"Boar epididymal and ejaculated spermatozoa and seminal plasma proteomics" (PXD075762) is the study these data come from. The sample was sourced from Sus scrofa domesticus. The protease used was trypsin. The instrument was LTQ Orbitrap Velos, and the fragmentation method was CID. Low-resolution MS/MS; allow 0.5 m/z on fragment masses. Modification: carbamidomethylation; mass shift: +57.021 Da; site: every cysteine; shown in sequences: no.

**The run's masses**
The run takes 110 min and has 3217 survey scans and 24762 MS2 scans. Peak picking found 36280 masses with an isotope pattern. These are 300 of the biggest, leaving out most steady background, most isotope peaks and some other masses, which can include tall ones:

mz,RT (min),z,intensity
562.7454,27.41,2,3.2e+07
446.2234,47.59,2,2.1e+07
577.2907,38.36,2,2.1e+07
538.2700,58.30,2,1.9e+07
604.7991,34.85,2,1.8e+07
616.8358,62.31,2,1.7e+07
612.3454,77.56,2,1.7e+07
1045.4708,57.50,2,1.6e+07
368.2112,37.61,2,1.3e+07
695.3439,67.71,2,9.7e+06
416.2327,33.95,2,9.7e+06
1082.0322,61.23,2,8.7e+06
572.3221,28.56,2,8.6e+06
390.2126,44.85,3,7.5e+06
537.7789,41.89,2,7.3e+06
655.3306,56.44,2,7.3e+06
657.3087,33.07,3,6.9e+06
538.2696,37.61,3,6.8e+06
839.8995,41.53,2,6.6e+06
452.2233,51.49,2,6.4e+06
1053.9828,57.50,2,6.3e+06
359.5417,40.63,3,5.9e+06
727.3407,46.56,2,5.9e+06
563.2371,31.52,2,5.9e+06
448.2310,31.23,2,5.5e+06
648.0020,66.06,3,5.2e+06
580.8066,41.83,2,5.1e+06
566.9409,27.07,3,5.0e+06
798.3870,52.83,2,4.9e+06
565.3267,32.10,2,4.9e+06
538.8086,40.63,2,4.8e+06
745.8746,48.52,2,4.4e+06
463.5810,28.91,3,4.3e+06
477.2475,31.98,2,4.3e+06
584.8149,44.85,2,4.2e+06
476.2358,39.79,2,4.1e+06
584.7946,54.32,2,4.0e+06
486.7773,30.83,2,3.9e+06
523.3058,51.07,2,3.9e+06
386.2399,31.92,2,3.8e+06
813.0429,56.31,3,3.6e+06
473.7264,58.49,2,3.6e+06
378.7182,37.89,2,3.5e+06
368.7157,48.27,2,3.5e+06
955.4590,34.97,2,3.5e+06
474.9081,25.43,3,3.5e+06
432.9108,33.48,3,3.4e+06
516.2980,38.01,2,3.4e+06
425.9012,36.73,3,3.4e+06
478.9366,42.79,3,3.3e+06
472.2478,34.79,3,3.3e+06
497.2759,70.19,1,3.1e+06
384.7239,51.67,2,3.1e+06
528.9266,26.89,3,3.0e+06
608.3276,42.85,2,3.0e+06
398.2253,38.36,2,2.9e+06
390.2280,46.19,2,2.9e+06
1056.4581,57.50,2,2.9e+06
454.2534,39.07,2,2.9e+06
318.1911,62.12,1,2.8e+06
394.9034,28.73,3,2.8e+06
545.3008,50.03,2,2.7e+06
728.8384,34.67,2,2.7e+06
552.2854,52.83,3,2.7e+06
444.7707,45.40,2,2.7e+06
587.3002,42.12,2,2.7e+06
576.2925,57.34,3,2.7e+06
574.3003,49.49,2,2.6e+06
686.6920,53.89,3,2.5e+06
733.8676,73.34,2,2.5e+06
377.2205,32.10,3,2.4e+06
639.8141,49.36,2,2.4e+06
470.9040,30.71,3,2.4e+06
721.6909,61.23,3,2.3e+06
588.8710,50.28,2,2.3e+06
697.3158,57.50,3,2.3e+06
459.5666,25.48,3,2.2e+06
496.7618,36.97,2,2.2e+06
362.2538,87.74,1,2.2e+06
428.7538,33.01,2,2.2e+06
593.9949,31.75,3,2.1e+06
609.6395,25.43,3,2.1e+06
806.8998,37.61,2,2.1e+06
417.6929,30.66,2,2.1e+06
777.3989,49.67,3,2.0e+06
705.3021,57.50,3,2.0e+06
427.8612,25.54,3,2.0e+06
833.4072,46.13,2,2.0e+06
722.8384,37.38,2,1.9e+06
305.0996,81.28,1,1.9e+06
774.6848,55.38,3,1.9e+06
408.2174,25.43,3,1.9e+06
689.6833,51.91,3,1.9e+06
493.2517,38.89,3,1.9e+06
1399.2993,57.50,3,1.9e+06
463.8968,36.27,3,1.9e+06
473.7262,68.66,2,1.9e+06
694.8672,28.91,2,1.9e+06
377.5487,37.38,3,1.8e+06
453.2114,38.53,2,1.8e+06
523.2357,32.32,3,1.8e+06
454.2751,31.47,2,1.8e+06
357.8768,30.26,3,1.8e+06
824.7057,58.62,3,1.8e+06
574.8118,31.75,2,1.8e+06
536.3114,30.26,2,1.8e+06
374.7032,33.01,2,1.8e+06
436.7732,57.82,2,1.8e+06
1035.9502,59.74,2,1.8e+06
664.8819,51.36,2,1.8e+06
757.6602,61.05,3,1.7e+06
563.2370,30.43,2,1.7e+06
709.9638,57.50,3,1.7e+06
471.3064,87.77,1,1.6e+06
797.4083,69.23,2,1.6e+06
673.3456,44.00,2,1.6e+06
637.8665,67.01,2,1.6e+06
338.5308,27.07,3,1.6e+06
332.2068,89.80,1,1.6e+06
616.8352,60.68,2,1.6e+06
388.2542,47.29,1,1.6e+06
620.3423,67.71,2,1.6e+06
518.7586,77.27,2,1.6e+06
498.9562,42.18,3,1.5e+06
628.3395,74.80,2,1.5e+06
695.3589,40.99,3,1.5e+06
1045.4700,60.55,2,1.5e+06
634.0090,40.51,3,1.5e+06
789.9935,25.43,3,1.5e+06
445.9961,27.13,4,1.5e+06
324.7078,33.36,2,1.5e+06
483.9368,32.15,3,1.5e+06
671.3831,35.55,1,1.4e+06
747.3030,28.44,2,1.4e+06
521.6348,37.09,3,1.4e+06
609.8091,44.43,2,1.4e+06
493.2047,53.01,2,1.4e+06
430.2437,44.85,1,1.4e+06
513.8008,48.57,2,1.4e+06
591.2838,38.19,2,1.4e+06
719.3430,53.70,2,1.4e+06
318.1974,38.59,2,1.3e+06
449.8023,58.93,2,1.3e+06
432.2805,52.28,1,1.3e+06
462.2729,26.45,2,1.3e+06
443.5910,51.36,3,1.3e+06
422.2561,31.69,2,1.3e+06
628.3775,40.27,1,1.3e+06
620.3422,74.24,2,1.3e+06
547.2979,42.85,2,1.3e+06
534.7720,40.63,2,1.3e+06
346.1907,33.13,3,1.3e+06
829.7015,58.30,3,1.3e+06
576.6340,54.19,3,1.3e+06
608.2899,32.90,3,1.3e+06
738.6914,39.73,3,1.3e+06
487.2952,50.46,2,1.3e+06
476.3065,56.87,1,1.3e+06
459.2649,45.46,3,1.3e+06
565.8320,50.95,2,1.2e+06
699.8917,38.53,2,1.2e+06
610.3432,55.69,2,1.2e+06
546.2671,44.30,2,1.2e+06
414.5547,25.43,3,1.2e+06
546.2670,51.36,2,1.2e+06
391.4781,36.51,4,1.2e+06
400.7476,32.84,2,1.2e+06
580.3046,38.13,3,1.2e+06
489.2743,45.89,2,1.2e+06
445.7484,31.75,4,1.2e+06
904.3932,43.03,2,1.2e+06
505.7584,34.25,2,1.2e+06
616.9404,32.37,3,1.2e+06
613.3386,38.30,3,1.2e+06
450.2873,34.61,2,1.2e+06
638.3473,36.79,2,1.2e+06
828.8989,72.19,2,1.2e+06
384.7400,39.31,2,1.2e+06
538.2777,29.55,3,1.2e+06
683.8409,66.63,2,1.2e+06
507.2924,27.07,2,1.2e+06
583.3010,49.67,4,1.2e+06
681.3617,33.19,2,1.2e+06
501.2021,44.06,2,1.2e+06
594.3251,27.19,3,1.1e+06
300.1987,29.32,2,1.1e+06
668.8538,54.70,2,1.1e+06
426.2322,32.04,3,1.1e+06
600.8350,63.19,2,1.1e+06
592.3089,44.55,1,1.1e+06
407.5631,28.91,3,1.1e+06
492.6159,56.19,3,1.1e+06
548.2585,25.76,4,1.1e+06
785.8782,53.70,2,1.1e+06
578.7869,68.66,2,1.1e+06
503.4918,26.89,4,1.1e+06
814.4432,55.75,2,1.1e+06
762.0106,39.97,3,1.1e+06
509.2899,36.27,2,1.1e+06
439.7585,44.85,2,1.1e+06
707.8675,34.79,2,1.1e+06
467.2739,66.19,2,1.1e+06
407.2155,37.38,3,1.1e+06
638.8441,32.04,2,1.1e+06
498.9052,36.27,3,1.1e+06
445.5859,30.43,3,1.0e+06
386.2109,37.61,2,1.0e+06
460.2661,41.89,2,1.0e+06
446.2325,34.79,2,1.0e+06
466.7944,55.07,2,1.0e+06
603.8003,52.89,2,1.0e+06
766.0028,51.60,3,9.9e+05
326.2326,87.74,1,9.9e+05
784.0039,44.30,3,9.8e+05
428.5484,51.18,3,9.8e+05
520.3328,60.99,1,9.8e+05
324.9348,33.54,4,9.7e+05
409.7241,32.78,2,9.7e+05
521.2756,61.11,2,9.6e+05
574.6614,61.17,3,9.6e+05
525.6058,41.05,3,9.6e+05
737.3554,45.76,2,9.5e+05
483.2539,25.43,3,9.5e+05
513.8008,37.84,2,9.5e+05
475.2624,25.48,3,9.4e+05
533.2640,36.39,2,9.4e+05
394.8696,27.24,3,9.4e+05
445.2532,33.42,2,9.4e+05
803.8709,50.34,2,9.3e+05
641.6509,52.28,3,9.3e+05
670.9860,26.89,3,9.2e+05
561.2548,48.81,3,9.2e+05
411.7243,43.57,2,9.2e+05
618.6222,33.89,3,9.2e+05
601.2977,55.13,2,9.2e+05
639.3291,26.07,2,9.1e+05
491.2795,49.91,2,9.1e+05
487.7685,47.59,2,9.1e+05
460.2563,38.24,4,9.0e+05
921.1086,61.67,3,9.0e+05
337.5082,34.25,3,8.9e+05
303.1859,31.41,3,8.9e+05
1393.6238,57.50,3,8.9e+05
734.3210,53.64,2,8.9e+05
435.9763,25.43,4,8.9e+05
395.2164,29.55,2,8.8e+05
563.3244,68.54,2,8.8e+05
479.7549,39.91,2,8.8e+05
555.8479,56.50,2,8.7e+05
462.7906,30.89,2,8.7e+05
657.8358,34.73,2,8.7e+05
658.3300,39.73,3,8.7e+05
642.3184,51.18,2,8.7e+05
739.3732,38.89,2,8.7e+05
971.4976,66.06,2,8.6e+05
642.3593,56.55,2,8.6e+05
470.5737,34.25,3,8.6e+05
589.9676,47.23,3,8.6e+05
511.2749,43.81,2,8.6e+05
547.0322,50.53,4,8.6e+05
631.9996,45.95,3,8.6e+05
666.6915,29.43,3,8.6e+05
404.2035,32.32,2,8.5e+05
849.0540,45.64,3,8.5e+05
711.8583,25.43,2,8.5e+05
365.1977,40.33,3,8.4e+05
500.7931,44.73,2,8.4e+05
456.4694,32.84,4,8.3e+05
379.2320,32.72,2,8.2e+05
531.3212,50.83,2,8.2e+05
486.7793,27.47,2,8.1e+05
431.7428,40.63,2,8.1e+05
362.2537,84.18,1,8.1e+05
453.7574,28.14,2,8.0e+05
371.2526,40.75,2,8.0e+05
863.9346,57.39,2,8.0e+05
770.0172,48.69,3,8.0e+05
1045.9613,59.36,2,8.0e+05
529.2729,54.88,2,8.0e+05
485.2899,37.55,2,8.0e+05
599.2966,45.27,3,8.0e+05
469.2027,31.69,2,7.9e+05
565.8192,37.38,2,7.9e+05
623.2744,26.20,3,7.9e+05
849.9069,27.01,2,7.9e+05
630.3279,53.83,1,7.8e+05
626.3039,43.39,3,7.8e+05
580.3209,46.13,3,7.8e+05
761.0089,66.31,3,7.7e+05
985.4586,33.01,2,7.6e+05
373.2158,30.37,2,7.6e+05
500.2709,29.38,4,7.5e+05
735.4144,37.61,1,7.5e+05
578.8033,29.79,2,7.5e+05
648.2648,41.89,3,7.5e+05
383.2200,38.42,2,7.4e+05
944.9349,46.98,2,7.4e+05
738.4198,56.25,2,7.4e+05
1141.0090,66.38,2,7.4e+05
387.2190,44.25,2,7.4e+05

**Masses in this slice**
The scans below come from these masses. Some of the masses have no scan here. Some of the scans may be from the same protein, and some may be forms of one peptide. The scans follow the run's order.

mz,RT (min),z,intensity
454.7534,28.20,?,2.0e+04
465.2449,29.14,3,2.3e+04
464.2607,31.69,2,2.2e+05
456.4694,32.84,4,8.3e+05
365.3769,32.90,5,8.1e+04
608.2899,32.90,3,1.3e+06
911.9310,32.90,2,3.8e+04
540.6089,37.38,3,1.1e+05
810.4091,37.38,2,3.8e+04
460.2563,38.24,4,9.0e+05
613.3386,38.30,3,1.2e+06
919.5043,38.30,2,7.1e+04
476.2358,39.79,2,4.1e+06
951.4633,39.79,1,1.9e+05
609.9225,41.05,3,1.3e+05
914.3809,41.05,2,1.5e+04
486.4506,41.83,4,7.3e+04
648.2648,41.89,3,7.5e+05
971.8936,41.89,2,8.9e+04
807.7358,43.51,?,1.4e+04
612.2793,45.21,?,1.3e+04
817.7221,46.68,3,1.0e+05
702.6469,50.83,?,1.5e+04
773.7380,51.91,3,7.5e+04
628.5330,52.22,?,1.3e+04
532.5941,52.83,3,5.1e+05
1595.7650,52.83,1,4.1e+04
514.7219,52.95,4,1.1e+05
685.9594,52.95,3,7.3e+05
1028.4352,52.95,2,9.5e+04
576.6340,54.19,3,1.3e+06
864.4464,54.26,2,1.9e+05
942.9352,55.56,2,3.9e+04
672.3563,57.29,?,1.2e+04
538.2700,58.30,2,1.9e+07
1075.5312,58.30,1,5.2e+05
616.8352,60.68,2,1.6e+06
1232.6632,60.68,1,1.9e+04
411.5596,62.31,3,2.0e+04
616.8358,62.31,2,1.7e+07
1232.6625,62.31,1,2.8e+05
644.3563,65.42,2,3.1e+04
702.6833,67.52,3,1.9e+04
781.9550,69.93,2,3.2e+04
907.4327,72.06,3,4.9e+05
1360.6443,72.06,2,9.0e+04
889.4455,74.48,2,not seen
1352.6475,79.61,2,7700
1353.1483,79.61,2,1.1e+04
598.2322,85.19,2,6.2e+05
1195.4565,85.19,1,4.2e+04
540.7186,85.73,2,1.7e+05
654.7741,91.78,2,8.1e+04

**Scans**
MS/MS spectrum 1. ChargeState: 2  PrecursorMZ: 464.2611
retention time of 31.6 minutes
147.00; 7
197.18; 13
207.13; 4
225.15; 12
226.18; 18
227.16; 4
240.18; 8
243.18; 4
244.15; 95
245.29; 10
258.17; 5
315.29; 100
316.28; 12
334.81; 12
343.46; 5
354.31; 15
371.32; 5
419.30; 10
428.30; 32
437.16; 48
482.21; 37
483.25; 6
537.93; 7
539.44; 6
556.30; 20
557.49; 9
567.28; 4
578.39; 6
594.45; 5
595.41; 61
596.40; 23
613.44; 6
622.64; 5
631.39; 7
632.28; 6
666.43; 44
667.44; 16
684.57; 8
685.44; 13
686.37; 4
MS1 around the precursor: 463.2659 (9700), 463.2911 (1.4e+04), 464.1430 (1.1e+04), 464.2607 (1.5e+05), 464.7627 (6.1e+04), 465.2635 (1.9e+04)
Annotation:
147.00,y1 +K
244.15,y2 +P
315.29,y3 +A
428.30,y4 +L
556.30,y5 +Q
685.44,y6 +E
343.46,y6++
243.18,b2 +EL
613.44,b5 +EQL
226.18,y2-H2O
539.44,y5-NH3
225.15,b2-H2O
354.31,b3-H2O
482.21,b4-H2O
595.41,b5-H2O
666.43,b6-H2O
557.49,y5 isotope
667.44,b6-H2O isotope
686.37,y6 isotope
Matches:
  ELEQLAPK: 99%

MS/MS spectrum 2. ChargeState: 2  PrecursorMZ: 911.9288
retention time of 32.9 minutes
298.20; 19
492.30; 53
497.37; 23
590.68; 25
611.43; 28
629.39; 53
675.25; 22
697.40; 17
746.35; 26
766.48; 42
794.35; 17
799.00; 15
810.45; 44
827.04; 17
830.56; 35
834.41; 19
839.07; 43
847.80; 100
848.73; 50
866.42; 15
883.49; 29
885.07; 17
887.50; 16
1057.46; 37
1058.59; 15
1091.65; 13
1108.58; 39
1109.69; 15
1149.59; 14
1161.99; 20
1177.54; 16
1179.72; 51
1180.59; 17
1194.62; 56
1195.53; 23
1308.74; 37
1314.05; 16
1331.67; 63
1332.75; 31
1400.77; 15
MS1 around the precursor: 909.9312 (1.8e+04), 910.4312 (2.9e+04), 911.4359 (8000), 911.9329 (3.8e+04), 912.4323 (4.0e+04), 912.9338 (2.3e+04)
Annotation:
492.30,y4
629.39,y5 +H
766.48,y6 +H
1108.58,y8 +WR
1179.72,y9 +A
590.68,y9++
1308.74,y10 +E
827.04,y13++ +GTW
1057.46,b9
1194.62,b10 +H
1331.67,b11 +H
746.35,b12++ +C
810.45,b13++ +Q
839.07,b14++ +G
611.43,y5-H2O
1091.65,y8-NH3
497.37,b5-H2O
697.40,b7-H2O
1177.54,b10-NH3
883.49,b8-H2O or y14++
1058.59,b9 isotope
1109.69,y8 isotope
1180.59,y9 isotope
1195.53,b10 isotope
1332.75,b11 isotope
Matches:
  GLGTWEAWRHHCQGK: 99%

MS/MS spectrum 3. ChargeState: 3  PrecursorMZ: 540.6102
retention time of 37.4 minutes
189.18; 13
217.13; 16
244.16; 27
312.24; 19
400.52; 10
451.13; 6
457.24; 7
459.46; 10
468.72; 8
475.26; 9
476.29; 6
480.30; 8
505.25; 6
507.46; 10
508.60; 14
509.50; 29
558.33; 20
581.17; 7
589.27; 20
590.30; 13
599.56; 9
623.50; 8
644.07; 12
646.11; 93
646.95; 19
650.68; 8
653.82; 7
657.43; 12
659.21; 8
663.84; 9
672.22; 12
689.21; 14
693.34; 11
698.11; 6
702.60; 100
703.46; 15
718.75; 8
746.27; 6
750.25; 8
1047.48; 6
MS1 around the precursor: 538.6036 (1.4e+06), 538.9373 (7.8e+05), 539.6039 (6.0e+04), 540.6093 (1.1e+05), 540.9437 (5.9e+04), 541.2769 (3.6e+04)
Annotation:
244.16,y2 +PK
558.33,y5 +AQD
400.52,y7++ +KI
509.50,y9++ +AM(ox)
589.27,y10++ +C
646.11,y11++ +I
702.60,y12++ +I
468.72,y12+++
217.13,b2 +DT
475.26,b8++
689.21,b12++
312.24,b3-H2O
189.18,a2
Matches:
  DTIICAM(ox)KIAQDPK: 99%

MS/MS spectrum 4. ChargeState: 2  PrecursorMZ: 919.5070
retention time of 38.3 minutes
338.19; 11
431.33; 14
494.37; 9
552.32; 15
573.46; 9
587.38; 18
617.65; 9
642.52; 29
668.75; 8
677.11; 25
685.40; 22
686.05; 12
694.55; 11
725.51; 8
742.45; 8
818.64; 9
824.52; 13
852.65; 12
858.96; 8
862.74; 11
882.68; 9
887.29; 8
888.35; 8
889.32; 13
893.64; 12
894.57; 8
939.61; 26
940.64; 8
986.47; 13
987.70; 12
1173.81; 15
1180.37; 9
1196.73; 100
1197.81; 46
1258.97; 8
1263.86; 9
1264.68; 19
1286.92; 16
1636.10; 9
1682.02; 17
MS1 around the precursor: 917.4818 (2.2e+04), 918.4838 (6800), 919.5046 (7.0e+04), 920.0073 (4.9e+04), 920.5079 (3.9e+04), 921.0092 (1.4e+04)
Annotation:
338.19,y2 +YR
552.32,y4 +TI
986.47,y8
1196.73,y10 +PL
677.11,y11++ +R
862.74,y15++
642.52,b6
852.65,b8 +PL
939.61,b9 +S
1173.81,b11 +PH
587.38,b11++
1286.92,b12 +I
694.55,b13++ +T
882.68,y7-NH3
1258.97,a12
940.64,b9 isotope
1197.81,y10 isotope
Matches:
  NLGSNRPLSPHITIYR: 99%

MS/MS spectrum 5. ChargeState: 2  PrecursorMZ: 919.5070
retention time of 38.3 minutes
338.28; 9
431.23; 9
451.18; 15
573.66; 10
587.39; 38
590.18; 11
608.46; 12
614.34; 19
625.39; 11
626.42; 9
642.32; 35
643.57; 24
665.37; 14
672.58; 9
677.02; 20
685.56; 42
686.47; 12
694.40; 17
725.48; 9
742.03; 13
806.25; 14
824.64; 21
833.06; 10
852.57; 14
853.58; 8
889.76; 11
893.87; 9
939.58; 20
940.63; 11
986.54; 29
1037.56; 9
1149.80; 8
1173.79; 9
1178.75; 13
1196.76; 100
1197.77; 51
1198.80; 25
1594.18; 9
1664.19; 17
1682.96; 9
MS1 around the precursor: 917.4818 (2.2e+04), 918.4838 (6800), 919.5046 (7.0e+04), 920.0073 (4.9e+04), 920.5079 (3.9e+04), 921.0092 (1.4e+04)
The same precursor as scan 4 and at about the same time. The peaks in common include that scan's b9, b11, b11++, b13++, y2, y8, y10 and y11++.
Annotation:
338.28,y2 +YR
451.18,y3 +I
665.37,y5 +IT
986.54,y8 +SPH
1196.76,y10 +PL
677.02,y11++ +R
806.25,y14++ +GSN
642.32,b6
852.57,b8 +PL
939.58,b9 +S
1173.79,b11 +PH
587.39,b11++
694.40,b13++ +IT
1178.75,y10-H2O
625.39,b6-NH3
685.56,b13-H2O++
614.34,a6
853.58,b8 isotope
940.63,b9 isotope
1197.77,y10 isotope
Matches:
  NLGSNRPLSPHITIYR: 99%

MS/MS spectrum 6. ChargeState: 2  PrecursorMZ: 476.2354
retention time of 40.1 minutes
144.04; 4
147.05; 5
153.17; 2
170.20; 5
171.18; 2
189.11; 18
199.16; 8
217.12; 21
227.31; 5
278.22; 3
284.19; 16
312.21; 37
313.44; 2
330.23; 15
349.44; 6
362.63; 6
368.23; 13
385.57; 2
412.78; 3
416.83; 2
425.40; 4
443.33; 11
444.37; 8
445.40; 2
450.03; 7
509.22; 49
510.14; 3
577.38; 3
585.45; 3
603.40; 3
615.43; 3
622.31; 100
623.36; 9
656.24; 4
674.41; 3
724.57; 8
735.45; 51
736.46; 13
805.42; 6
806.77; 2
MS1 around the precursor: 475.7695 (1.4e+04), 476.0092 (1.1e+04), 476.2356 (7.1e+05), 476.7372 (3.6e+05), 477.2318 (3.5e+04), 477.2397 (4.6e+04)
Annotation:
147.05,y1 +K
278.22,y2 +M
509.22,y4 +CA
622.31,y5 +I
735.45,y6 +I
368.23,y6++
217.12,b2 +DT
330.23,b3 +I
443.33,b4 +I
603.40,b5 +C
674.41,b6 +A
805.42,b7 +M
199.16,b2-H2O
425.40,b4-H2O
585.45,b5-H2O
189.11,a2
510.14,y4 isotope
623.36,y5 isotope
736.46,y6 isotope
Matches:
  DTIICAMK: 99%

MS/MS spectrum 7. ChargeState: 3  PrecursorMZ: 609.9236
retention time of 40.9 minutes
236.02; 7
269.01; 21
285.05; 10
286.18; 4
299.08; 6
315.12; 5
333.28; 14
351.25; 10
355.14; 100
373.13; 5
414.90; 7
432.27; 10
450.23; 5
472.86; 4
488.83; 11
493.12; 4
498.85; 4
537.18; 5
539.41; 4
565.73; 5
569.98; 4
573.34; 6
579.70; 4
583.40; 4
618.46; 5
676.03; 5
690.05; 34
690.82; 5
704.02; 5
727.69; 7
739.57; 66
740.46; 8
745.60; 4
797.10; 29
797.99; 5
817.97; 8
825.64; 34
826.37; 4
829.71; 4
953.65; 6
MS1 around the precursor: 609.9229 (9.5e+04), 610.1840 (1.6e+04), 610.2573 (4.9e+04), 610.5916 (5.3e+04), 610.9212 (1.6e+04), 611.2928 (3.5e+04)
Annotation:
236.02,y2 +GC
351.25,y3 +D
450.23,y4 +V
488.83,b8++
539.41,b9++ +T
690.05,b11++ +DW
739.57,b12++ +V
797.10,b13++ +D
825.64,b14++ +G
333.28,y3-H2O
432.27,b7++ or y4-H2O
Matches:
  HHCQGKDLTDWVDGC: 99%

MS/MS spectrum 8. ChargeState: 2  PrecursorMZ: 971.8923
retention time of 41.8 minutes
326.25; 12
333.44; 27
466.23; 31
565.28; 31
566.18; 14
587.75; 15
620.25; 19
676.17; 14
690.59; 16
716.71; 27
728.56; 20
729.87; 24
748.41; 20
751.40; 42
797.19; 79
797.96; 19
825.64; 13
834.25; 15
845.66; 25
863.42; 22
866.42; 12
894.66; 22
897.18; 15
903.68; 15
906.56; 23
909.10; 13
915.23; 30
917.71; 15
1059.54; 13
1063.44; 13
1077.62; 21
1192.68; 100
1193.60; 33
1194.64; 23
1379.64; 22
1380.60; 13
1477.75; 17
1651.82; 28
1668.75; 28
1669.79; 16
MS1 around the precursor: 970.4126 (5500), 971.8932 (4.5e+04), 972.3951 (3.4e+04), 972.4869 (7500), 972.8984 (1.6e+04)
Against scan 7, this peptide measures about 115.02 Da heavier. Shared peaks include scan 7's b13++ and b14++. Moved by the same mass: that scan's y3 to 466.23 (y4 here), y4 to 565.28 (y5 here).
Annotation:
466.23,y4
565.28,y5 +V
751.40,y6 +W
866.42,y7 +D
1668.75,y14
903.68,y15++ +H
620.25,b5
748.41,b6 +K
863.42,b7 +D
1077.62,b9 +LT
1192.68,b10 +D
1477.75,b12 +WV
797.19,b13++ +D
825.64,b14++ +G
1651.82,y14-NH3
894.66,y15-H2O++
1059.54,b9-H2O
566.18,y5 isotope
1193.60,b10 isotope
1669.79,y14 isotope
Matches:
  HHCQGKDLTDWVDGCD: 99%

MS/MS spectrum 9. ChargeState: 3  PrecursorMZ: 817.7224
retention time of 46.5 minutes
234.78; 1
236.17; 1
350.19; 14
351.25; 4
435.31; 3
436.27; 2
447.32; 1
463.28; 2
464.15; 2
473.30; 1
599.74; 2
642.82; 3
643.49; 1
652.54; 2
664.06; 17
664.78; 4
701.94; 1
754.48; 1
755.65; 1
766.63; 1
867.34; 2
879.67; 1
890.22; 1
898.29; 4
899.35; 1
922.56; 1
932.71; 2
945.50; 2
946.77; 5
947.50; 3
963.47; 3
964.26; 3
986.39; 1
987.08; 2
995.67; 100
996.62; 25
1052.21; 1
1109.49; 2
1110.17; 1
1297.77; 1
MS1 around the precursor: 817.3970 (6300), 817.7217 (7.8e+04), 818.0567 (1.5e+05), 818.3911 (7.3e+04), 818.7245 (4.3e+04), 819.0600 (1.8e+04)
Annotation:
898.29,y15++
946.77,y16++ +P
664.06,y17+++ +P
350.19,b3 +SFD
463.28,b4 +I
435.31,a4
351.25,b3 isotope
Matches:
  SFDIPPPPM(ox)DEKHPYYSSISK: 30%

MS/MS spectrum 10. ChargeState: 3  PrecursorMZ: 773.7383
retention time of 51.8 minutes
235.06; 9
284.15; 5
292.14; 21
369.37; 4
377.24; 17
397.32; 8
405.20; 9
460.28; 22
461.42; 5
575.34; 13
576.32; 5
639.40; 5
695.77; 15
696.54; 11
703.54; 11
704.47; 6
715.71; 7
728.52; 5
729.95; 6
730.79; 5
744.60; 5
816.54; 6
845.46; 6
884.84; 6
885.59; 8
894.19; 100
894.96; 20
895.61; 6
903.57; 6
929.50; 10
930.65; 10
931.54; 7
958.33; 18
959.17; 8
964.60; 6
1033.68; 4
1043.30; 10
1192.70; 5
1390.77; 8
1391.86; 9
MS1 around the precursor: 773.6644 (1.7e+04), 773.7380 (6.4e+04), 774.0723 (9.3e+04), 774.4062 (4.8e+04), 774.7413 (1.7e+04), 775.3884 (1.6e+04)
Annotation:
460.28,y4
575.34,y5 +D
703.54,y6 +K
816.54,y7 +L
903.57,y8 +S
1192.70,y10 +CE
1390.77,y12 +PT
845.46,y15++ +GEL
894.19,y16++ +P
958.33,y17++ +K
1043.30,y19++ +GL
235.06,b2 +YA
292.14,b3 +G
405.20,b4 +L
929.50,b9
377.24,a4
695.77,y12++ or y19+++
461.42,y4 isotope
576.32,y5 isotope
704.47,y6 isotope
Matches:
  YAGLKPGELPTCESLKDTIAR: 99%

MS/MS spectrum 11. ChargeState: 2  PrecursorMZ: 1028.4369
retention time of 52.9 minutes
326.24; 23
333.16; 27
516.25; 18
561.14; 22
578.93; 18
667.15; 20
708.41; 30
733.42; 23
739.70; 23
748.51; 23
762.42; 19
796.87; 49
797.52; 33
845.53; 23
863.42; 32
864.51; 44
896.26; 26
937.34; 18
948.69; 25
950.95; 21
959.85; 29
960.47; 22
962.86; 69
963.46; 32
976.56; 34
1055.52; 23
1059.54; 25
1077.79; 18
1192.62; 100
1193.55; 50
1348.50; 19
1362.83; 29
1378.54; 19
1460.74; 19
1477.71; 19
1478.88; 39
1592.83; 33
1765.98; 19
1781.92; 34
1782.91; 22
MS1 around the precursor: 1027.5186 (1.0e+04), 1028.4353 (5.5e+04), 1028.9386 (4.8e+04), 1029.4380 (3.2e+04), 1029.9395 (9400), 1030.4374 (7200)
Relative to scan 8, the neutral mass is about 113.09 Da heavier. Shared peaks include scan 8's b6, b7, b9, b10, b12 and b13++. Shifted by that mass: scan 8's y6 to 864.51 (y7 here), y14 to 1781.92 (y15 here).
Annotation:
864.51,y7
1781.92,y15
748.51,b6
863.42,b7 +D
976.56,b8 +L
1077.79,b9 +T
1192.62,b10 +D
1477.71,b12 +WV
739.70,b12++
1592.83,b13 +D
796.87,b13++
962.86,b16++ +GCD
845.53,b7-H2O
1059.54,b9-H2O
1460.74,b12-NH3
1782.91,y15 isotope
Matches:
  HHCQGKDLTDWVDGCDL: 99%

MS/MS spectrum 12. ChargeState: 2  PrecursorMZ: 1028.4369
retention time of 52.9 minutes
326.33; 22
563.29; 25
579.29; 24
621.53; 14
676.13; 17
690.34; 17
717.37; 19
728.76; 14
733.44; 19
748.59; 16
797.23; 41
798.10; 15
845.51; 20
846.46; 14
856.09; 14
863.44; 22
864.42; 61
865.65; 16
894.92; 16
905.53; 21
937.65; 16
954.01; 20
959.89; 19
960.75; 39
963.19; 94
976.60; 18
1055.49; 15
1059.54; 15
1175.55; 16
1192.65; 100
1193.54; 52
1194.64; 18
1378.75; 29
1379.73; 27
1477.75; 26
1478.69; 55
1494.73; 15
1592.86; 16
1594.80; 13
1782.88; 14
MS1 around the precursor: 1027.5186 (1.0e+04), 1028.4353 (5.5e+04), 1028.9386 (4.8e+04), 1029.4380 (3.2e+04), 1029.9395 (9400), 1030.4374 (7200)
Same precursor as scan 11 and at about the same time. The peaks in common include scan 11's b7, b8, b10, b12, b13, b13++, b16++ and y7.
Annotation:
579.29,y5
864.42,y7 +WV
1193.54,y10 +LTD
959.89,y16++
563.29,b4
748.59,b6 +GK
863.44,b7 +D
976.60,b8 +L
1192.65,b10 +TD
1378.75,b11 +W
1477.75,b12 +V
1592.86,b13 +D
797.23,b13++
905.53,b15++ +GC
963.19,b16++ +D
845.51,b7-H2O
1059.54,b9-H2O
1175.55,b10-NH3 or y10-H2O
1194.64,y10 isotope
1379.73,b11 isotope
Matches:
  HHCQGKDLTDWVDGCDL: 99%

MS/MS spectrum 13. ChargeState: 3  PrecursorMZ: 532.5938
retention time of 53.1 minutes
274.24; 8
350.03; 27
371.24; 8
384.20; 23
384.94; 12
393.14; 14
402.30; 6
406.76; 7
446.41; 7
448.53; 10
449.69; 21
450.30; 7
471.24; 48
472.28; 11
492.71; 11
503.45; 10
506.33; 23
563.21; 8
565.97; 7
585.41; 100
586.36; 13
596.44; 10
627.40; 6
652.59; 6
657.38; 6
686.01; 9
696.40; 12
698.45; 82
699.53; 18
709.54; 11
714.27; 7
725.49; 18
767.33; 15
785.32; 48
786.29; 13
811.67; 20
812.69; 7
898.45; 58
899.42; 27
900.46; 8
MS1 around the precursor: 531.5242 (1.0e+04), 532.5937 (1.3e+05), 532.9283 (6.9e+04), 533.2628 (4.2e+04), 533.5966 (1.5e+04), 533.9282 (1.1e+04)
Annotation:
471.24,y4
585.41,y5 +N
698.45,y6 +L
350.03,y6++
811.67,y7 +L
785.32,b6
393.14,b6++
898.45,b7 +L
449.69,b7++
506.33,b8++ +L
563.21,b9++ +N
767.33,b6-H2O
384.20,b6-H2O++
725.49,b12++ or y12-H2O++
472.28,y4 isotope
586.36,y5 isotope
699.53,y6 isotope
786.29,b6 isotope
812.69,y7 isotope
899.42,b7 isotope
Matches:
  QMYCSDLLNPNLK: 85%

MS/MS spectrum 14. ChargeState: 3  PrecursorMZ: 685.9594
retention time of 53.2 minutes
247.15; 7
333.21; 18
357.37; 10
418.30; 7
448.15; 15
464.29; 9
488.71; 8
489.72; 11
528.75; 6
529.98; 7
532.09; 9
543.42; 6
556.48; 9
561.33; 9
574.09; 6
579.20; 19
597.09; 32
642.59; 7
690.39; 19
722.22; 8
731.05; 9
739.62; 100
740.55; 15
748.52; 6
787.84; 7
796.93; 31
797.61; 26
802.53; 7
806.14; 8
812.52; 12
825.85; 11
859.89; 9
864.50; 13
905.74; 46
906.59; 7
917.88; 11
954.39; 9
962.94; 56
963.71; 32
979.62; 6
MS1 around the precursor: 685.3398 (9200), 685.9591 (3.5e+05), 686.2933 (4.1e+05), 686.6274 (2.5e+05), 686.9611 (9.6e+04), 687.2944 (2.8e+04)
The same neutral mass as scan 11, at another charge and at about the same time. The peaks in common include scan 11's b6, b12++, b13++, b16++ and y7.
Annotation:
464.29,y4
579.20,y5 +D
864.50,y7 +WV
979.62,y8 +D
748.52,b6
488.71,b8++ +DL
597.09,b10++ +TD
739.62,b12++ +WV
796.93,b13++ +D
825.85,b14++ +G
905.74,b15++ +C
962.94,b16++ +D
642.59,b16+++
561.33,y5-H2O
802.53,y14-H2O++
787.84,b13-H2O++
Matches:
  HHCQGKDLTDWVDGCDL: 99%

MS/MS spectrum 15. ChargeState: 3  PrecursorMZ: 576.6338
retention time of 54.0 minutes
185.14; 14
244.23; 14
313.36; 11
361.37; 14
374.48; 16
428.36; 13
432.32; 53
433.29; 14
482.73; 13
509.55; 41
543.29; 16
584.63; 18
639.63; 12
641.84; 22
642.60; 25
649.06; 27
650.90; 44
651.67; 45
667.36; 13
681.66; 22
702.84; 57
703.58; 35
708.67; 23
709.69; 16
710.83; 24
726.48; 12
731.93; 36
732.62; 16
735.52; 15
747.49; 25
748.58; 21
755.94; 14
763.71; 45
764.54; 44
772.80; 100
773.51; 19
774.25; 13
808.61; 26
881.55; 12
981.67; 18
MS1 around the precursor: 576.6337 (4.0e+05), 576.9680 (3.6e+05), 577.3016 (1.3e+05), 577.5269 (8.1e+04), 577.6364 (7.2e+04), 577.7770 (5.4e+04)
Annotation:
361.37,y2 +WR
432.32,y3 +A
747.49,y5 +WE
374.48,y5++
650.90,y11++
708.67,y12++ +D
772.80,y13++ +Q
185.14,b2 +IA
313.36,b3 +Q
428.36,b4 +D
981.67,b10
584.63,b11++ +W
649.06,b12++ +E
543.29,y4-H2O
509.55,y8++ or y13-H2O+++
433.29,y3 isotope
Matches:
  IAQDPKGLGTWEAWR: 99%

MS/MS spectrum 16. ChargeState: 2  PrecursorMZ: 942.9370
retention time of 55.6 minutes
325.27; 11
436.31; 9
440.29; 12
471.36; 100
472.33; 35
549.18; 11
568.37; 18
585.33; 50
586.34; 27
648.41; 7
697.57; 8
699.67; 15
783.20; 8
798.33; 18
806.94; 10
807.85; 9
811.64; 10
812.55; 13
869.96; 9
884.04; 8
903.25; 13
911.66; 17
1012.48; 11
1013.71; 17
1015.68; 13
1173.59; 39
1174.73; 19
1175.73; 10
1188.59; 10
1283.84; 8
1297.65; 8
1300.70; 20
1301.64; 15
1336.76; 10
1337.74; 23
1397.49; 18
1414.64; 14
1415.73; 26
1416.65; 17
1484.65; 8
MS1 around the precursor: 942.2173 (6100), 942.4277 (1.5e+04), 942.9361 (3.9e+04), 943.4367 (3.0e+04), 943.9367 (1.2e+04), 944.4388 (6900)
Compared with scan 13, the neutral mass is about 289.10 Da heavier. Shared peaks include scan 13's y4, y5 and y7.
Annotation:
471.36,y4
585.33,y5 +N
811.64,y7 +LL
1013.71,y9 +SD
1173.59,y10 +C
1336.76,y11 +Y
549.18,b4
1300.70,b10
1414.64,b11 +N
568.37,y5-NH3
1397.49,b11-NH3
472.33,y4 isotope
1174.73,y10 isotope
1301.64,b10 isotope
Matches:
  LCQM(ox)YCSDLLNPNLK: 90%

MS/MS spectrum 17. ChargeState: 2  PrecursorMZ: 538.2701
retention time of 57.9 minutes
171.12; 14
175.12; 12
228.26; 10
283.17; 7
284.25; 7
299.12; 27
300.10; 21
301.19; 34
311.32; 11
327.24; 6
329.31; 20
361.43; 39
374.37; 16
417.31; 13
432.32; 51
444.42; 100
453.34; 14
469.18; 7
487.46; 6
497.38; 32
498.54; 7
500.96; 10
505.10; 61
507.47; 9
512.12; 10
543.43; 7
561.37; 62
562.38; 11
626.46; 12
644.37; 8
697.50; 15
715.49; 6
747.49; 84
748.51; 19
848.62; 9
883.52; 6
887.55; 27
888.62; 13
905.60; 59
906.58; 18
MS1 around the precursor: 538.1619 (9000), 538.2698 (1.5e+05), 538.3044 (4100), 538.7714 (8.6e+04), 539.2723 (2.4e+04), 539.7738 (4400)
Against scan 15, the neutral mass is about 652.35 Da lighter. Recurring here: that scan's y2, y3, y5 and y5++. Moved by the same mass: scan 15's b10 to 329.31 (b4 here).
Annotation:
175.12,y1 +R
361.43,y2 +W
432.32,y3 +A
561.37,y4 +E
747.49,y5 +W
374.37,y5++
848.62,y6 +T
905.60,y7 +G
453.34,y7++
171.12,b2 +GL
228.26,b3 +G
329.31,b4 +T
644.37,b6 +WE
715.49,b7 +A
543.43,y4-H2O
887.55,y7-H2O
500.96,y8-H2O++
311.32,b4-H2O
497.38,b5-H2O
626.46,b6-H2O
697.50,b7-H2O
883.52,b8-H2O
487.46,a5
498.54,b5-H2O isotope
562.38,y4 isotope
748.51,y5 isotope
888.62,y7-H2O isotope
906.58,y7 isotope
Matches:
  GLGTWEAWR: 99%

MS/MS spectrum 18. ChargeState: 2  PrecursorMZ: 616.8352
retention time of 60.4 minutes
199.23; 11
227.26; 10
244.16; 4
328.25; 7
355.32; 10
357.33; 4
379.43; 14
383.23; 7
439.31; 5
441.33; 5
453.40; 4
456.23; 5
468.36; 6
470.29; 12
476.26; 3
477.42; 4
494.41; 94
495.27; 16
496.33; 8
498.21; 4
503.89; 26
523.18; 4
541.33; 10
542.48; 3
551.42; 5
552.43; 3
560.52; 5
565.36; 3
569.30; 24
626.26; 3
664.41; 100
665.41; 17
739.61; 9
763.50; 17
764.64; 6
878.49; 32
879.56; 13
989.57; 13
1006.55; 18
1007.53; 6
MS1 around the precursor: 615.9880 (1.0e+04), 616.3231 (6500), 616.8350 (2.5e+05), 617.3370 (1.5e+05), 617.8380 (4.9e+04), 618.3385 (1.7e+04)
Annotation:
379.43,y3 +GFR
494.41,y4 +D
664.41,y6 +GL
763.50,y7 +V
878.49,y8 +D
1006.55,y9 +Q
503.89,y9++
560.52,y10++ +L
227.26,b2 +LL
355.32,b3 +Q
470.29,b4 +D
569.30,b5 +V
739.61,b7 +GL
476.26,y4-H2O
477.42,y4-NH3
989.57,y9-NH3
453.40,b4-NH3
551.42,b5-H2O
199.23,a2
495.27,y4 isotope
665.41,y6 isotope
764.64,y7 isotope
879.56,y8 isotope
1007.53,y9 isotope
Matches:
  LLQDVGLDGFR: 99%

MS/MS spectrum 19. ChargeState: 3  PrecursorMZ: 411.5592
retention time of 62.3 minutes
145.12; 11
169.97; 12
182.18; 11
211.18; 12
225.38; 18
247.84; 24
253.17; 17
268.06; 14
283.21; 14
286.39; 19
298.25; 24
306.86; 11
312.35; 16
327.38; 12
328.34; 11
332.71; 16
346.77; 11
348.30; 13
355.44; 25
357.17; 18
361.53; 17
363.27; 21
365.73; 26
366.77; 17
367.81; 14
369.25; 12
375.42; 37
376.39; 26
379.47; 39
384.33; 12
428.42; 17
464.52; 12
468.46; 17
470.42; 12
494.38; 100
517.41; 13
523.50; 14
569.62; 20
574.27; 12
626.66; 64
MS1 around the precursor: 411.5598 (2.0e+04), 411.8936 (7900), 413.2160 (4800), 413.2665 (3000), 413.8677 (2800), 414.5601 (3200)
The same neutral mass as scan 18, in a different charge state, but 2 min later. The peaks in common include scan 18's b3, b4, b5, y3 and y4.
Annotation:
379.47,y3 +GFR
494.38,y4 +D
355.44,b3 +LLQ
470.42,b4 +D
569.62,b5 +V
626.66,b6 +G
327.38,a3
Matches:
  LLQDVGLDGFR: 98%

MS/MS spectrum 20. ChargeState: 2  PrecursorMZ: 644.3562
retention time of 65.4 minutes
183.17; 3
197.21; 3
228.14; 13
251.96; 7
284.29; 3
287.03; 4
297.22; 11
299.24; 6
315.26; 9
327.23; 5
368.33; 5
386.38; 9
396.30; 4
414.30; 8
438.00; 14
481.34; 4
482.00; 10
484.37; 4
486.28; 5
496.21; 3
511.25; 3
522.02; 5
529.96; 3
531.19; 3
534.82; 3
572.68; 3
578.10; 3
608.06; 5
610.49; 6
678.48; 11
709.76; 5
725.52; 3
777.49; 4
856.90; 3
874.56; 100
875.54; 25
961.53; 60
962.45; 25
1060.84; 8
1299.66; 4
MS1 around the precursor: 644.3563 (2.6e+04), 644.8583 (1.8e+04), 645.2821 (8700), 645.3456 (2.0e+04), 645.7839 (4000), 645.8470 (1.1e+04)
Annotation:
678.48,y5
777.49,y6 +V
874.56,y7 +P
438.00,y7++
961.53,y8 +S
481.34,y8++
228.14,b3 +AGV
327.23,b4 +V
414.30,b5 +S
511.25,b6 +P
610.49,b7 +V
725.52,b8 +D
396.30,b5-H2O
299.24,a4
386.38,a5
875.54,y7 isotope
962.45,y8 isotope
Matches:
  AGVVSPVDFLQR: 99%

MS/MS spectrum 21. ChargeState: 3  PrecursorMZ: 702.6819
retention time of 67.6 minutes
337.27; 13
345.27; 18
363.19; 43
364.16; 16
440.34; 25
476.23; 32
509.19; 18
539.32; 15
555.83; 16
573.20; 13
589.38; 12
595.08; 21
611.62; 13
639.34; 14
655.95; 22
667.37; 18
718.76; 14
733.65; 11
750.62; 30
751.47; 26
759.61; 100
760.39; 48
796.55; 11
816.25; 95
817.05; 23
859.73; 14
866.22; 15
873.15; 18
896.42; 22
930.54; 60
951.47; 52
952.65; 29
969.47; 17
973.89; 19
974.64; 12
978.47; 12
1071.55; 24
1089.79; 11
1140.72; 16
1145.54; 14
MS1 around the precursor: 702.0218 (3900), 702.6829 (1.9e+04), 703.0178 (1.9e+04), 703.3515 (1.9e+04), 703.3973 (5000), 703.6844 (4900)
Annotation:
509.19,y4
951.47,y8
759.61,y13++
816.25,y14++ +L
973.89,y17++ +SDL
363.19,b3 +CSD
476.23,b4 +L
589.38,b5 +L
750.62,y13-H2O++
896.42,b8-H2O
952.65,y8 isotope
Matches:
  CSDLLNPNLKDTIICAMK: 75%

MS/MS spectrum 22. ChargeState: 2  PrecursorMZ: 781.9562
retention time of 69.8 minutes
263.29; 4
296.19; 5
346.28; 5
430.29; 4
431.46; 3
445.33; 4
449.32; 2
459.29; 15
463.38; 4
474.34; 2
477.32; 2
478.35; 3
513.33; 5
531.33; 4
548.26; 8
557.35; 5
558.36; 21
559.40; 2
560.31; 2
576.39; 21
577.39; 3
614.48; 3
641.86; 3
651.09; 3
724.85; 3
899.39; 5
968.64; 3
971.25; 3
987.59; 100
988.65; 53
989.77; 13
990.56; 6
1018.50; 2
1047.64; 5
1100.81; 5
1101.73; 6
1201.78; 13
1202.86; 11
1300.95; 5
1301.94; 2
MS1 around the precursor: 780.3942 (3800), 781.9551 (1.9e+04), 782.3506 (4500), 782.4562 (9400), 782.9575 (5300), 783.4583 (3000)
Annotation:
474.34,y4
987.59,y9
1100.81,y10 +L
1201.78,y11 +T
1300.95,y12 +V
651.09,y12++
263.29,b2 +VY
463.38,b4 +VT
576.39,b5 +L
990.56,b9
445.33,b4-H2O
558.36,b5-H2O
577.39,b5 isotope
988.65,y9 isotope
1202.86,y11 isotope
1301.94,y12 isotope
Matches:
  VYVTLPESTVTLLK: 99%

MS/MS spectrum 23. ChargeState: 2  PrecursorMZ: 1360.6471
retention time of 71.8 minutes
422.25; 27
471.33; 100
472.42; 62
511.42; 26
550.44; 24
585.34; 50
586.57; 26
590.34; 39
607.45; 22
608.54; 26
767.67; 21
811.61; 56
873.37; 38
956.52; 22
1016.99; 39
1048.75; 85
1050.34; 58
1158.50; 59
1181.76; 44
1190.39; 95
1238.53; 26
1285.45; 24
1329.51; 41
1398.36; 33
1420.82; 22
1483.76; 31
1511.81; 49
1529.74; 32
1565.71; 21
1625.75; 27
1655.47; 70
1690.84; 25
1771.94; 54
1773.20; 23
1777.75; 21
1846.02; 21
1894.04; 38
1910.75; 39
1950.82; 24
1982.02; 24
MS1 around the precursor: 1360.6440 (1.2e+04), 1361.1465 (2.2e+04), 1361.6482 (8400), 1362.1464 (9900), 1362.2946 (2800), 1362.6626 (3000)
Compared with scan 16, the neutral mass is about 835.42 Da heavier. The peaks in common include scan 16's y4, y5 and y7.
Annotation:
471.33,y4
585.34,y5 +N
811.61,y7 +LL
1483.76,y12
1771.94,y14 +CQ
1048.75,y17++ +PNL
1190.39,y20++ +PSV
1982.02,y16-NH3
422.25,b4-NH3
607.45,b6-H2O
1529.74,b13-H2O
1690.84,b14-NH3
1777.75,b15-NH3
Matches:
  NLNPSVPNLCQM(ox)YCSDLLNPNLK: 90%

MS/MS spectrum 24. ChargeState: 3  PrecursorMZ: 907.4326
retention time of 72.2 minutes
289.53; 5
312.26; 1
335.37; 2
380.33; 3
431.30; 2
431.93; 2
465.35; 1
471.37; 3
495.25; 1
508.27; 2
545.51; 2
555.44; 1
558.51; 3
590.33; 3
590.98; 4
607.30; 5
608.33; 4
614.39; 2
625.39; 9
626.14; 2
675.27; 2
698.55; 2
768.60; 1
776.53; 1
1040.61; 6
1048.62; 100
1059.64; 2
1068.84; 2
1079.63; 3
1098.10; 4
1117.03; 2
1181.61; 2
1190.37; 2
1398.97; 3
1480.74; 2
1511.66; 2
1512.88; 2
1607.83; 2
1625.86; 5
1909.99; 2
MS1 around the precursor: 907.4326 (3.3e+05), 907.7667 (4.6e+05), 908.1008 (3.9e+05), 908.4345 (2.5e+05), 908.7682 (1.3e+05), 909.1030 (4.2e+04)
Annotation:
471.37,y4
1048.62,y17++
1098.10,y18++ +V
625.39,b6
1909.99,b16
607.30,b6-H2O
1059.64,b18-H2O++
Matches:
  NLNPSVPNLCQM(ox)YCSDLLNPNLK: 90%

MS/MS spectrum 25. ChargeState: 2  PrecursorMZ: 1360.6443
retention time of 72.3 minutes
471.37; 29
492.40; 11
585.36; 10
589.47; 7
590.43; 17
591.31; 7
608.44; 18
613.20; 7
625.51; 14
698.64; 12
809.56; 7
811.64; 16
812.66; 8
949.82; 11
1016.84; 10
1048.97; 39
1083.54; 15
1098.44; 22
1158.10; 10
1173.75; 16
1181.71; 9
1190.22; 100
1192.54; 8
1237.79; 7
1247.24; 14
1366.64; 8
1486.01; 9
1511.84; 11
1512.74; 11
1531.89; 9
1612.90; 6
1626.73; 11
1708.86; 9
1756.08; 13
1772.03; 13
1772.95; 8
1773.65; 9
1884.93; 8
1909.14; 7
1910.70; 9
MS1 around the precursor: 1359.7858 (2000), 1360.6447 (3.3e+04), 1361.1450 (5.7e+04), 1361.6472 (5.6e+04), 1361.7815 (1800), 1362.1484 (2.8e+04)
Same neutral mass as scan 24, at another charge and at about the same time. Recurring here: scan 24's b6, y4, y17++ and y18++.
Annotation:
471.37,y4
585.36,y5 +N
698.64,y6 +L
811.64,y7 +L
1173.75,y10 +CSD
1772.03,y14
1884.93,y15 +L
1048.97,y17++ +PN
1098.44,y18++ +V
1190.22,y20++ +PS
1247.24,y21++ +N
625.51,b6
949.82,b9 +PNL
1237.79,b11 +CQ
608.44,b6-NH3
1366.64,b12-H2O
812.66,y7 isotope
1772.95,y14 isotope
Matches:
  NLNPSVPNLCQM(ox)YCSDLLNPNLK: 99%

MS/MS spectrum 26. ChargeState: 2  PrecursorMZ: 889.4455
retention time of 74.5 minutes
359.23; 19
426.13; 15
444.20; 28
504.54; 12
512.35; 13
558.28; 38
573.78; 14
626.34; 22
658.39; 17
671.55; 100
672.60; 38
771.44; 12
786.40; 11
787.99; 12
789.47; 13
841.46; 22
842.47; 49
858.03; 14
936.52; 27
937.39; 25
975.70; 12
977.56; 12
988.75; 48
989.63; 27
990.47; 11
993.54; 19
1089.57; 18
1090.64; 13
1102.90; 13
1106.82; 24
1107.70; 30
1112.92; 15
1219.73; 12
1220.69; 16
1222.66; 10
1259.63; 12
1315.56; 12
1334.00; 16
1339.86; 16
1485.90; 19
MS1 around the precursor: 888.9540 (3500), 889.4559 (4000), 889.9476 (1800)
Annotation:
444.20,y4
558.28,y5 +N
671.55,y6 +I
841.46,y8 +GI
988.75,y9 +F
789.47,b7
936.52,b8 +F
993.54,b9 +G
1106.82,b10 +I
1219.73,b11 +I
658.39,b6-H2O
771.44,b7-H2O
672.60,y6 isotope
989.63,y9 isotope
Matches:
  AVTCDELFGIINPATR with an M+1 precursor: 40%
  AVTCDELFGIIN(deam)PATR: 5%
The 1 Da shift has two readings: isotope or deamidation.

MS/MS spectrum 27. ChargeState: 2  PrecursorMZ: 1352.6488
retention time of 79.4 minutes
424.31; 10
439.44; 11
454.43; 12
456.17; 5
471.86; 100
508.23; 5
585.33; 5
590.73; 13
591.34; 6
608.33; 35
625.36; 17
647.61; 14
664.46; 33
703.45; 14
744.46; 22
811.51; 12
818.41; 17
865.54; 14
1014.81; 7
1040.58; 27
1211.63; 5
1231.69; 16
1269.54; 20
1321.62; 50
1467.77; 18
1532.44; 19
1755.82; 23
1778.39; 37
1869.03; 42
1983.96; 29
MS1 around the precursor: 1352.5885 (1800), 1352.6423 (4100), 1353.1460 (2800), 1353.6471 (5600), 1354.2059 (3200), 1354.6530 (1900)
Compared with scan 25, the neutral mass is about 15.99 Da lighter. The peaks in common include that scan's b6, y5 and y7. Shifted by that mass, divided by the ion's charge: scan 25's y14 to 1755.82, y15 to 1869.03, y17++ to 1040.58.
Annotation:
585.33,y5
811.51,y7 +LL
1467.77,y12
1755.82,y14 +CQ
1869.03,y15 +L
1040.58,y17++ +PN
439.44,b4
625.36,b6 +SV
454.43,y4-NH3
508.23,b5-H2O
608.33,b6-NH3
818.41,b8-H2O
Matches:
  NLNPSVPNLCQMYCSDLLNPNLK: 90%

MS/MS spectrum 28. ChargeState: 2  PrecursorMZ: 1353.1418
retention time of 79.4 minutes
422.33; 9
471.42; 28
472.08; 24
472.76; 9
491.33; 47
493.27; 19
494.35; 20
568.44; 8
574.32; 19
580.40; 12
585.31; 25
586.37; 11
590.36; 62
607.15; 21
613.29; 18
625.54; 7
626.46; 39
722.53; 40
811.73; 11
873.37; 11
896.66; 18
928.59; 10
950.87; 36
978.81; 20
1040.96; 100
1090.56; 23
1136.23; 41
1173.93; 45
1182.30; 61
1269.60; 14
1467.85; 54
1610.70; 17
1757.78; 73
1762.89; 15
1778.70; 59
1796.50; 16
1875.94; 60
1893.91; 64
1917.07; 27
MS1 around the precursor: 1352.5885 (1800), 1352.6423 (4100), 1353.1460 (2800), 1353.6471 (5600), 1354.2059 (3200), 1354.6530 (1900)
Against scan 27, the neutral mass is about 0.99 Da heavier. Recurring here: that scan's b6, y5, y7, y12 and y17++.
Annotation:
471.42,y4
585.31,y5 +N
811.73,y7 +LL
1173.93,y10 +CSD
1467.85,y12 +MY
1040.96,y17++
1090.56,y18++ +V
625.54,b6
722.53,b7 +P
950.87,b9 +N(deam)L
568.44,y5-NH3
422.33,b4-NH3
1762.89,b15-NH3
586.37,y5 isotope
Matches:
  NLNPSVPN(deam)LCQMYCSDLLNPNLK: 65%
  NLNPSVPNLCQ(deam)MYCSDLLNPNLK: 5%

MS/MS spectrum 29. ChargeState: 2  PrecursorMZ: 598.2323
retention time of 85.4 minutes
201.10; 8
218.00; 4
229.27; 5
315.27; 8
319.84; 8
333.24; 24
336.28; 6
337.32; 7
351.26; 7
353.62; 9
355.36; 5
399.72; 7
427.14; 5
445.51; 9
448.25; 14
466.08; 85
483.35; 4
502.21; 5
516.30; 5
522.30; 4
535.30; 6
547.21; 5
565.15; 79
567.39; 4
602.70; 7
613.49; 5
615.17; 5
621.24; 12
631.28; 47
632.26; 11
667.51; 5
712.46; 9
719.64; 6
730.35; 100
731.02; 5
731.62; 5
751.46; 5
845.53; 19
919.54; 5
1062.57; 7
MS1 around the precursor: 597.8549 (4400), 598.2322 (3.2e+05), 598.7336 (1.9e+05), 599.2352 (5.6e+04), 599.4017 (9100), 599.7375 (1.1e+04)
Against scan 8, the neutral mass is about 747.32 Da lighter. The peaks in common include scan 8's y4, y5 and y6. Shifted by that mass: scan 8's b10 to 445.51 (b4 here), b12 to 730.35 (b6 here).
Annotation:
351.26,y3 +GCD
466.08,y4 +D
565.15,y5 +V
751.46,y6 +W
229.27,b2 +DL
445.51,b4 +TD
631.28,b5 +W
730.35,b6 +V
845.53,b7 +D
333.24,y3-H2O
448.25,y4-H2O
547.21,y5-H2O
427.14,b4-H2O
613.49,b5-H2O
712.46,b6-H2O
201.10,a2
632.26,b5 isotope
Matches:
  DLTDWVDGCD: 99%

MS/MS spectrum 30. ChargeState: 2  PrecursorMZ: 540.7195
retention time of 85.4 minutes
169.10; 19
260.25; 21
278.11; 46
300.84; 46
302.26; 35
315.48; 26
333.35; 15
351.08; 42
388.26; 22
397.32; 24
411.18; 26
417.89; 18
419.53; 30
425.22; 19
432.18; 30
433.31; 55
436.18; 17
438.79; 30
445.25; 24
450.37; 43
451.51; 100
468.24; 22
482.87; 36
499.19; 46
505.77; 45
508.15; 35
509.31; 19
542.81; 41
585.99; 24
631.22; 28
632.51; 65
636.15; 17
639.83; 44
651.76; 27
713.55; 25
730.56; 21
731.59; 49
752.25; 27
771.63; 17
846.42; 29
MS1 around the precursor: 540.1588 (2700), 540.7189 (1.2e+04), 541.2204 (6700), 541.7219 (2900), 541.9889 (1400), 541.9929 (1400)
Compared with scan 29, this peptide measures about 115.03 Da lighter. Shared peaks include scan 29's b4, b5 and b6. Moved by the same mass: that scan's y4 to 351.08 (y3 here), y5 to 450.37 (y4 here), y6 to 636.15 (y5 here).
Annotation:
351.08,y3 +DGC
450.37,y4 +V
636.15,y5 +W
445.25,b4
631.22,b5 +W
730.56,b6 +V
432.18,y4-H2O
302.26,a3
Matches:
  DLTDWVDGC: 55%

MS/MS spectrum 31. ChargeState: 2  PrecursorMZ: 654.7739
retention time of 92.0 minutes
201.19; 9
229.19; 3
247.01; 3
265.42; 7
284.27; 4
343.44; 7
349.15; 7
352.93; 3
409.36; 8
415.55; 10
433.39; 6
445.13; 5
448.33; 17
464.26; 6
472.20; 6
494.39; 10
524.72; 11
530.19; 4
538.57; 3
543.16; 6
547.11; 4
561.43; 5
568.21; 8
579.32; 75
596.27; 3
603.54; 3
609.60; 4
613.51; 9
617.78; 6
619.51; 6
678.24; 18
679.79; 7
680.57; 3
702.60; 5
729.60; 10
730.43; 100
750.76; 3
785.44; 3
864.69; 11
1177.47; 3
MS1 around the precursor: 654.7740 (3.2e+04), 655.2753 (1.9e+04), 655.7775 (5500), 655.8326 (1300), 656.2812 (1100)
Compared with scan 29, the neutral mass is about 113.08 Da heavier. Shared peaks include scan 29's b4 and b6. Moved by the same mass: that scan's y3 to 464.26 (y4 here), y4 to 579.32 (y5 here), y5 to 678.24 (y6 here), y6 to 864.69 (y7 here).
Annotation:
247.01,y2 +DL
464.26,y4 +GC
579.32,y5 +D
678.24,y6 +V
864.69,y7 +W
445.13,b4
730.43,b6 +WV
1177.47,b10
613.51,b5-H2O
201.19,a2
Matches:
  DLTDWVDGCDL: 99%

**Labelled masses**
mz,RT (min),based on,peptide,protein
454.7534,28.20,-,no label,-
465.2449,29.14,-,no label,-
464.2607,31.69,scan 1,ELEQLAPK,ACTRT2
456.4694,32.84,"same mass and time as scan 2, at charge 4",GLGTWEAWRHHCQGK,SPACA3
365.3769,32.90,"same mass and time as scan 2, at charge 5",GLGTWEAWRHHCQGK,SPACA3
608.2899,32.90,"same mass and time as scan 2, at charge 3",GLGTWEAWRHHCQGK,SPACA3
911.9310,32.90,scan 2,GLGTWEAWRHHCQGK,SPACA3
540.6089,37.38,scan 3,DTIICAM(ox)KIAQDPK,SPACA3
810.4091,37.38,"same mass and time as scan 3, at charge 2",DTIICAM(ox)KIAQDPK,SPACA3
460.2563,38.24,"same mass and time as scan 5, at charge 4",NLGSNRPLSPHITIYR,SDHC
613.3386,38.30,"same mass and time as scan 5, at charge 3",NLGSNRPLSPHITIYR,SDHC
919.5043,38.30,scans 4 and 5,NLGSNRPLSPHITIYR,SDHC
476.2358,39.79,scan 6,DTIICAMK,SPACA3
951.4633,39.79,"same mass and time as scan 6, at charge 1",DTIICAMK,SPACA3
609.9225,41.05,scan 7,HHCQGKDLTDWVDGC,SPACA3
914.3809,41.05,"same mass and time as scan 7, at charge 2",HHCQGKDLTDWVDGC,SPACA3
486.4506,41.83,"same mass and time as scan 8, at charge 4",HHCQGKDLTDWVDGCD,SPACA3
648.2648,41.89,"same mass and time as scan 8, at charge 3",HHCQGKDLTDWVDGCD,SPACA3
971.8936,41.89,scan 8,HHCQGKDLTDWVDGCD,SPACA3
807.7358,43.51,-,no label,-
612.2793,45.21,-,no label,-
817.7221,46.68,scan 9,SFDIPPPPM(ox)DEKHPYYSSISK (only a guess),"PGAM2, if the peptide is right"
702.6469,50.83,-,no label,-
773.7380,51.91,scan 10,YAGLKPGELPTCESLKDTIAR,PGAM2
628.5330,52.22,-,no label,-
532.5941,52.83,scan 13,QMYCSDLLNPNLK,SPACA3
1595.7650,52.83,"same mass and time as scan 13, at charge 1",QMYCSDLLNPNLK,SPACA3
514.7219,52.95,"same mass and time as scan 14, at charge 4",HHCQGKDLTDWVDGCDL,SPACA3
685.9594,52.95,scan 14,HHCQGKDLTDWVDGCDL,SPACA3
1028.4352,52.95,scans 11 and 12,HHCQGKDLTDWVDGCDL,SPACA3
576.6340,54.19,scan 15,IAQDPKGLGTWEAWR,SPACA3
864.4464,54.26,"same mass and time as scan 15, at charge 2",IAQDPKGLGTWEAWR,SPACA3
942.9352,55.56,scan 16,LCQM(ox)YCSDLLNPNLK,SPACA3
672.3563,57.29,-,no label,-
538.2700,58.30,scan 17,GLGTWEAWR,SPACA3
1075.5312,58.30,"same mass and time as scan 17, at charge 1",GLGTWEAWR,SPACA3
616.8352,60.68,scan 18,LLQDVGLDGFR,SPACA3
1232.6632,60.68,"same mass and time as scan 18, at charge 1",LLQDVGLDGFR,SPACA3
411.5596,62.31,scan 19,LLQDVGLDGFR,SPACA3
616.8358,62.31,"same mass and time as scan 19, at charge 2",LLQDVGLDGFR,SPACA3
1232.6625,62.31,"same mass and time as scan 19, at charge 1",LLQDVGLDGFR,SPACA3
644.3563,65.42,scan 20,AGVVSPVDFLQR,DNAH17
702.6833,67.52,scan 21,CSDLLNPNLKDTIICAMK (uncertain),"SPACA3, if the peptide is right"
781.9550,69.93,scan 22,VYVTLPESTVTLLK,ZAN
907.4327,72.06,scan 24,NLNPSVPNLCQM(ox)YCSDLLNPNLK,SPACA3
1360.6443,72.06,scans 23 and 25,NLNPSVPNLCQM(ox)YCSDLLNPNLK,SPACA3
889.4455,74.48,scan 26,AVTCDELFGIINPATR with an M+1 precursor (only a guess),"DNAH17, if the peptide is right"
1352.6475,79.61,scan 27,NLNPSVPNLCQMYCSDLLNPNLK,SPACA3
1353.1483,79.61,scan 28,NLNPSVPN(deam)LCQMYCSDLLNPNLK (uncertain),"SPACA3, if the peptide is right"
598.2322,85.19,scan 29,DLTDWVDGCD,SPACA3
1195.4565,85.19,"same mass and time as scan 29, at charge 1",DLTDWVDGCD,SPACA3
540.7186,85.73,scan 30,DLTDWVDGC (uncertain),"SPACA3, if the peptide is right"
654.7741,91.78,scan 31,DLTDWVDGCDL,SPACA3

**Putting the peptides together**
- Scans 2, 3, 6, 7, 8, 11, 12, 13, 14, 15, 16, 17, 18, 19, 23, 24, 25, 27, 29 and 31: 14 peptides of Sperm acrosome membrane-associated protein 3 (SPACA3, A0A8D0NQ40). These scans cover residues 46-56 and 101-163 of its 163 residues. Scans 21, 28 and 30 may belong here too.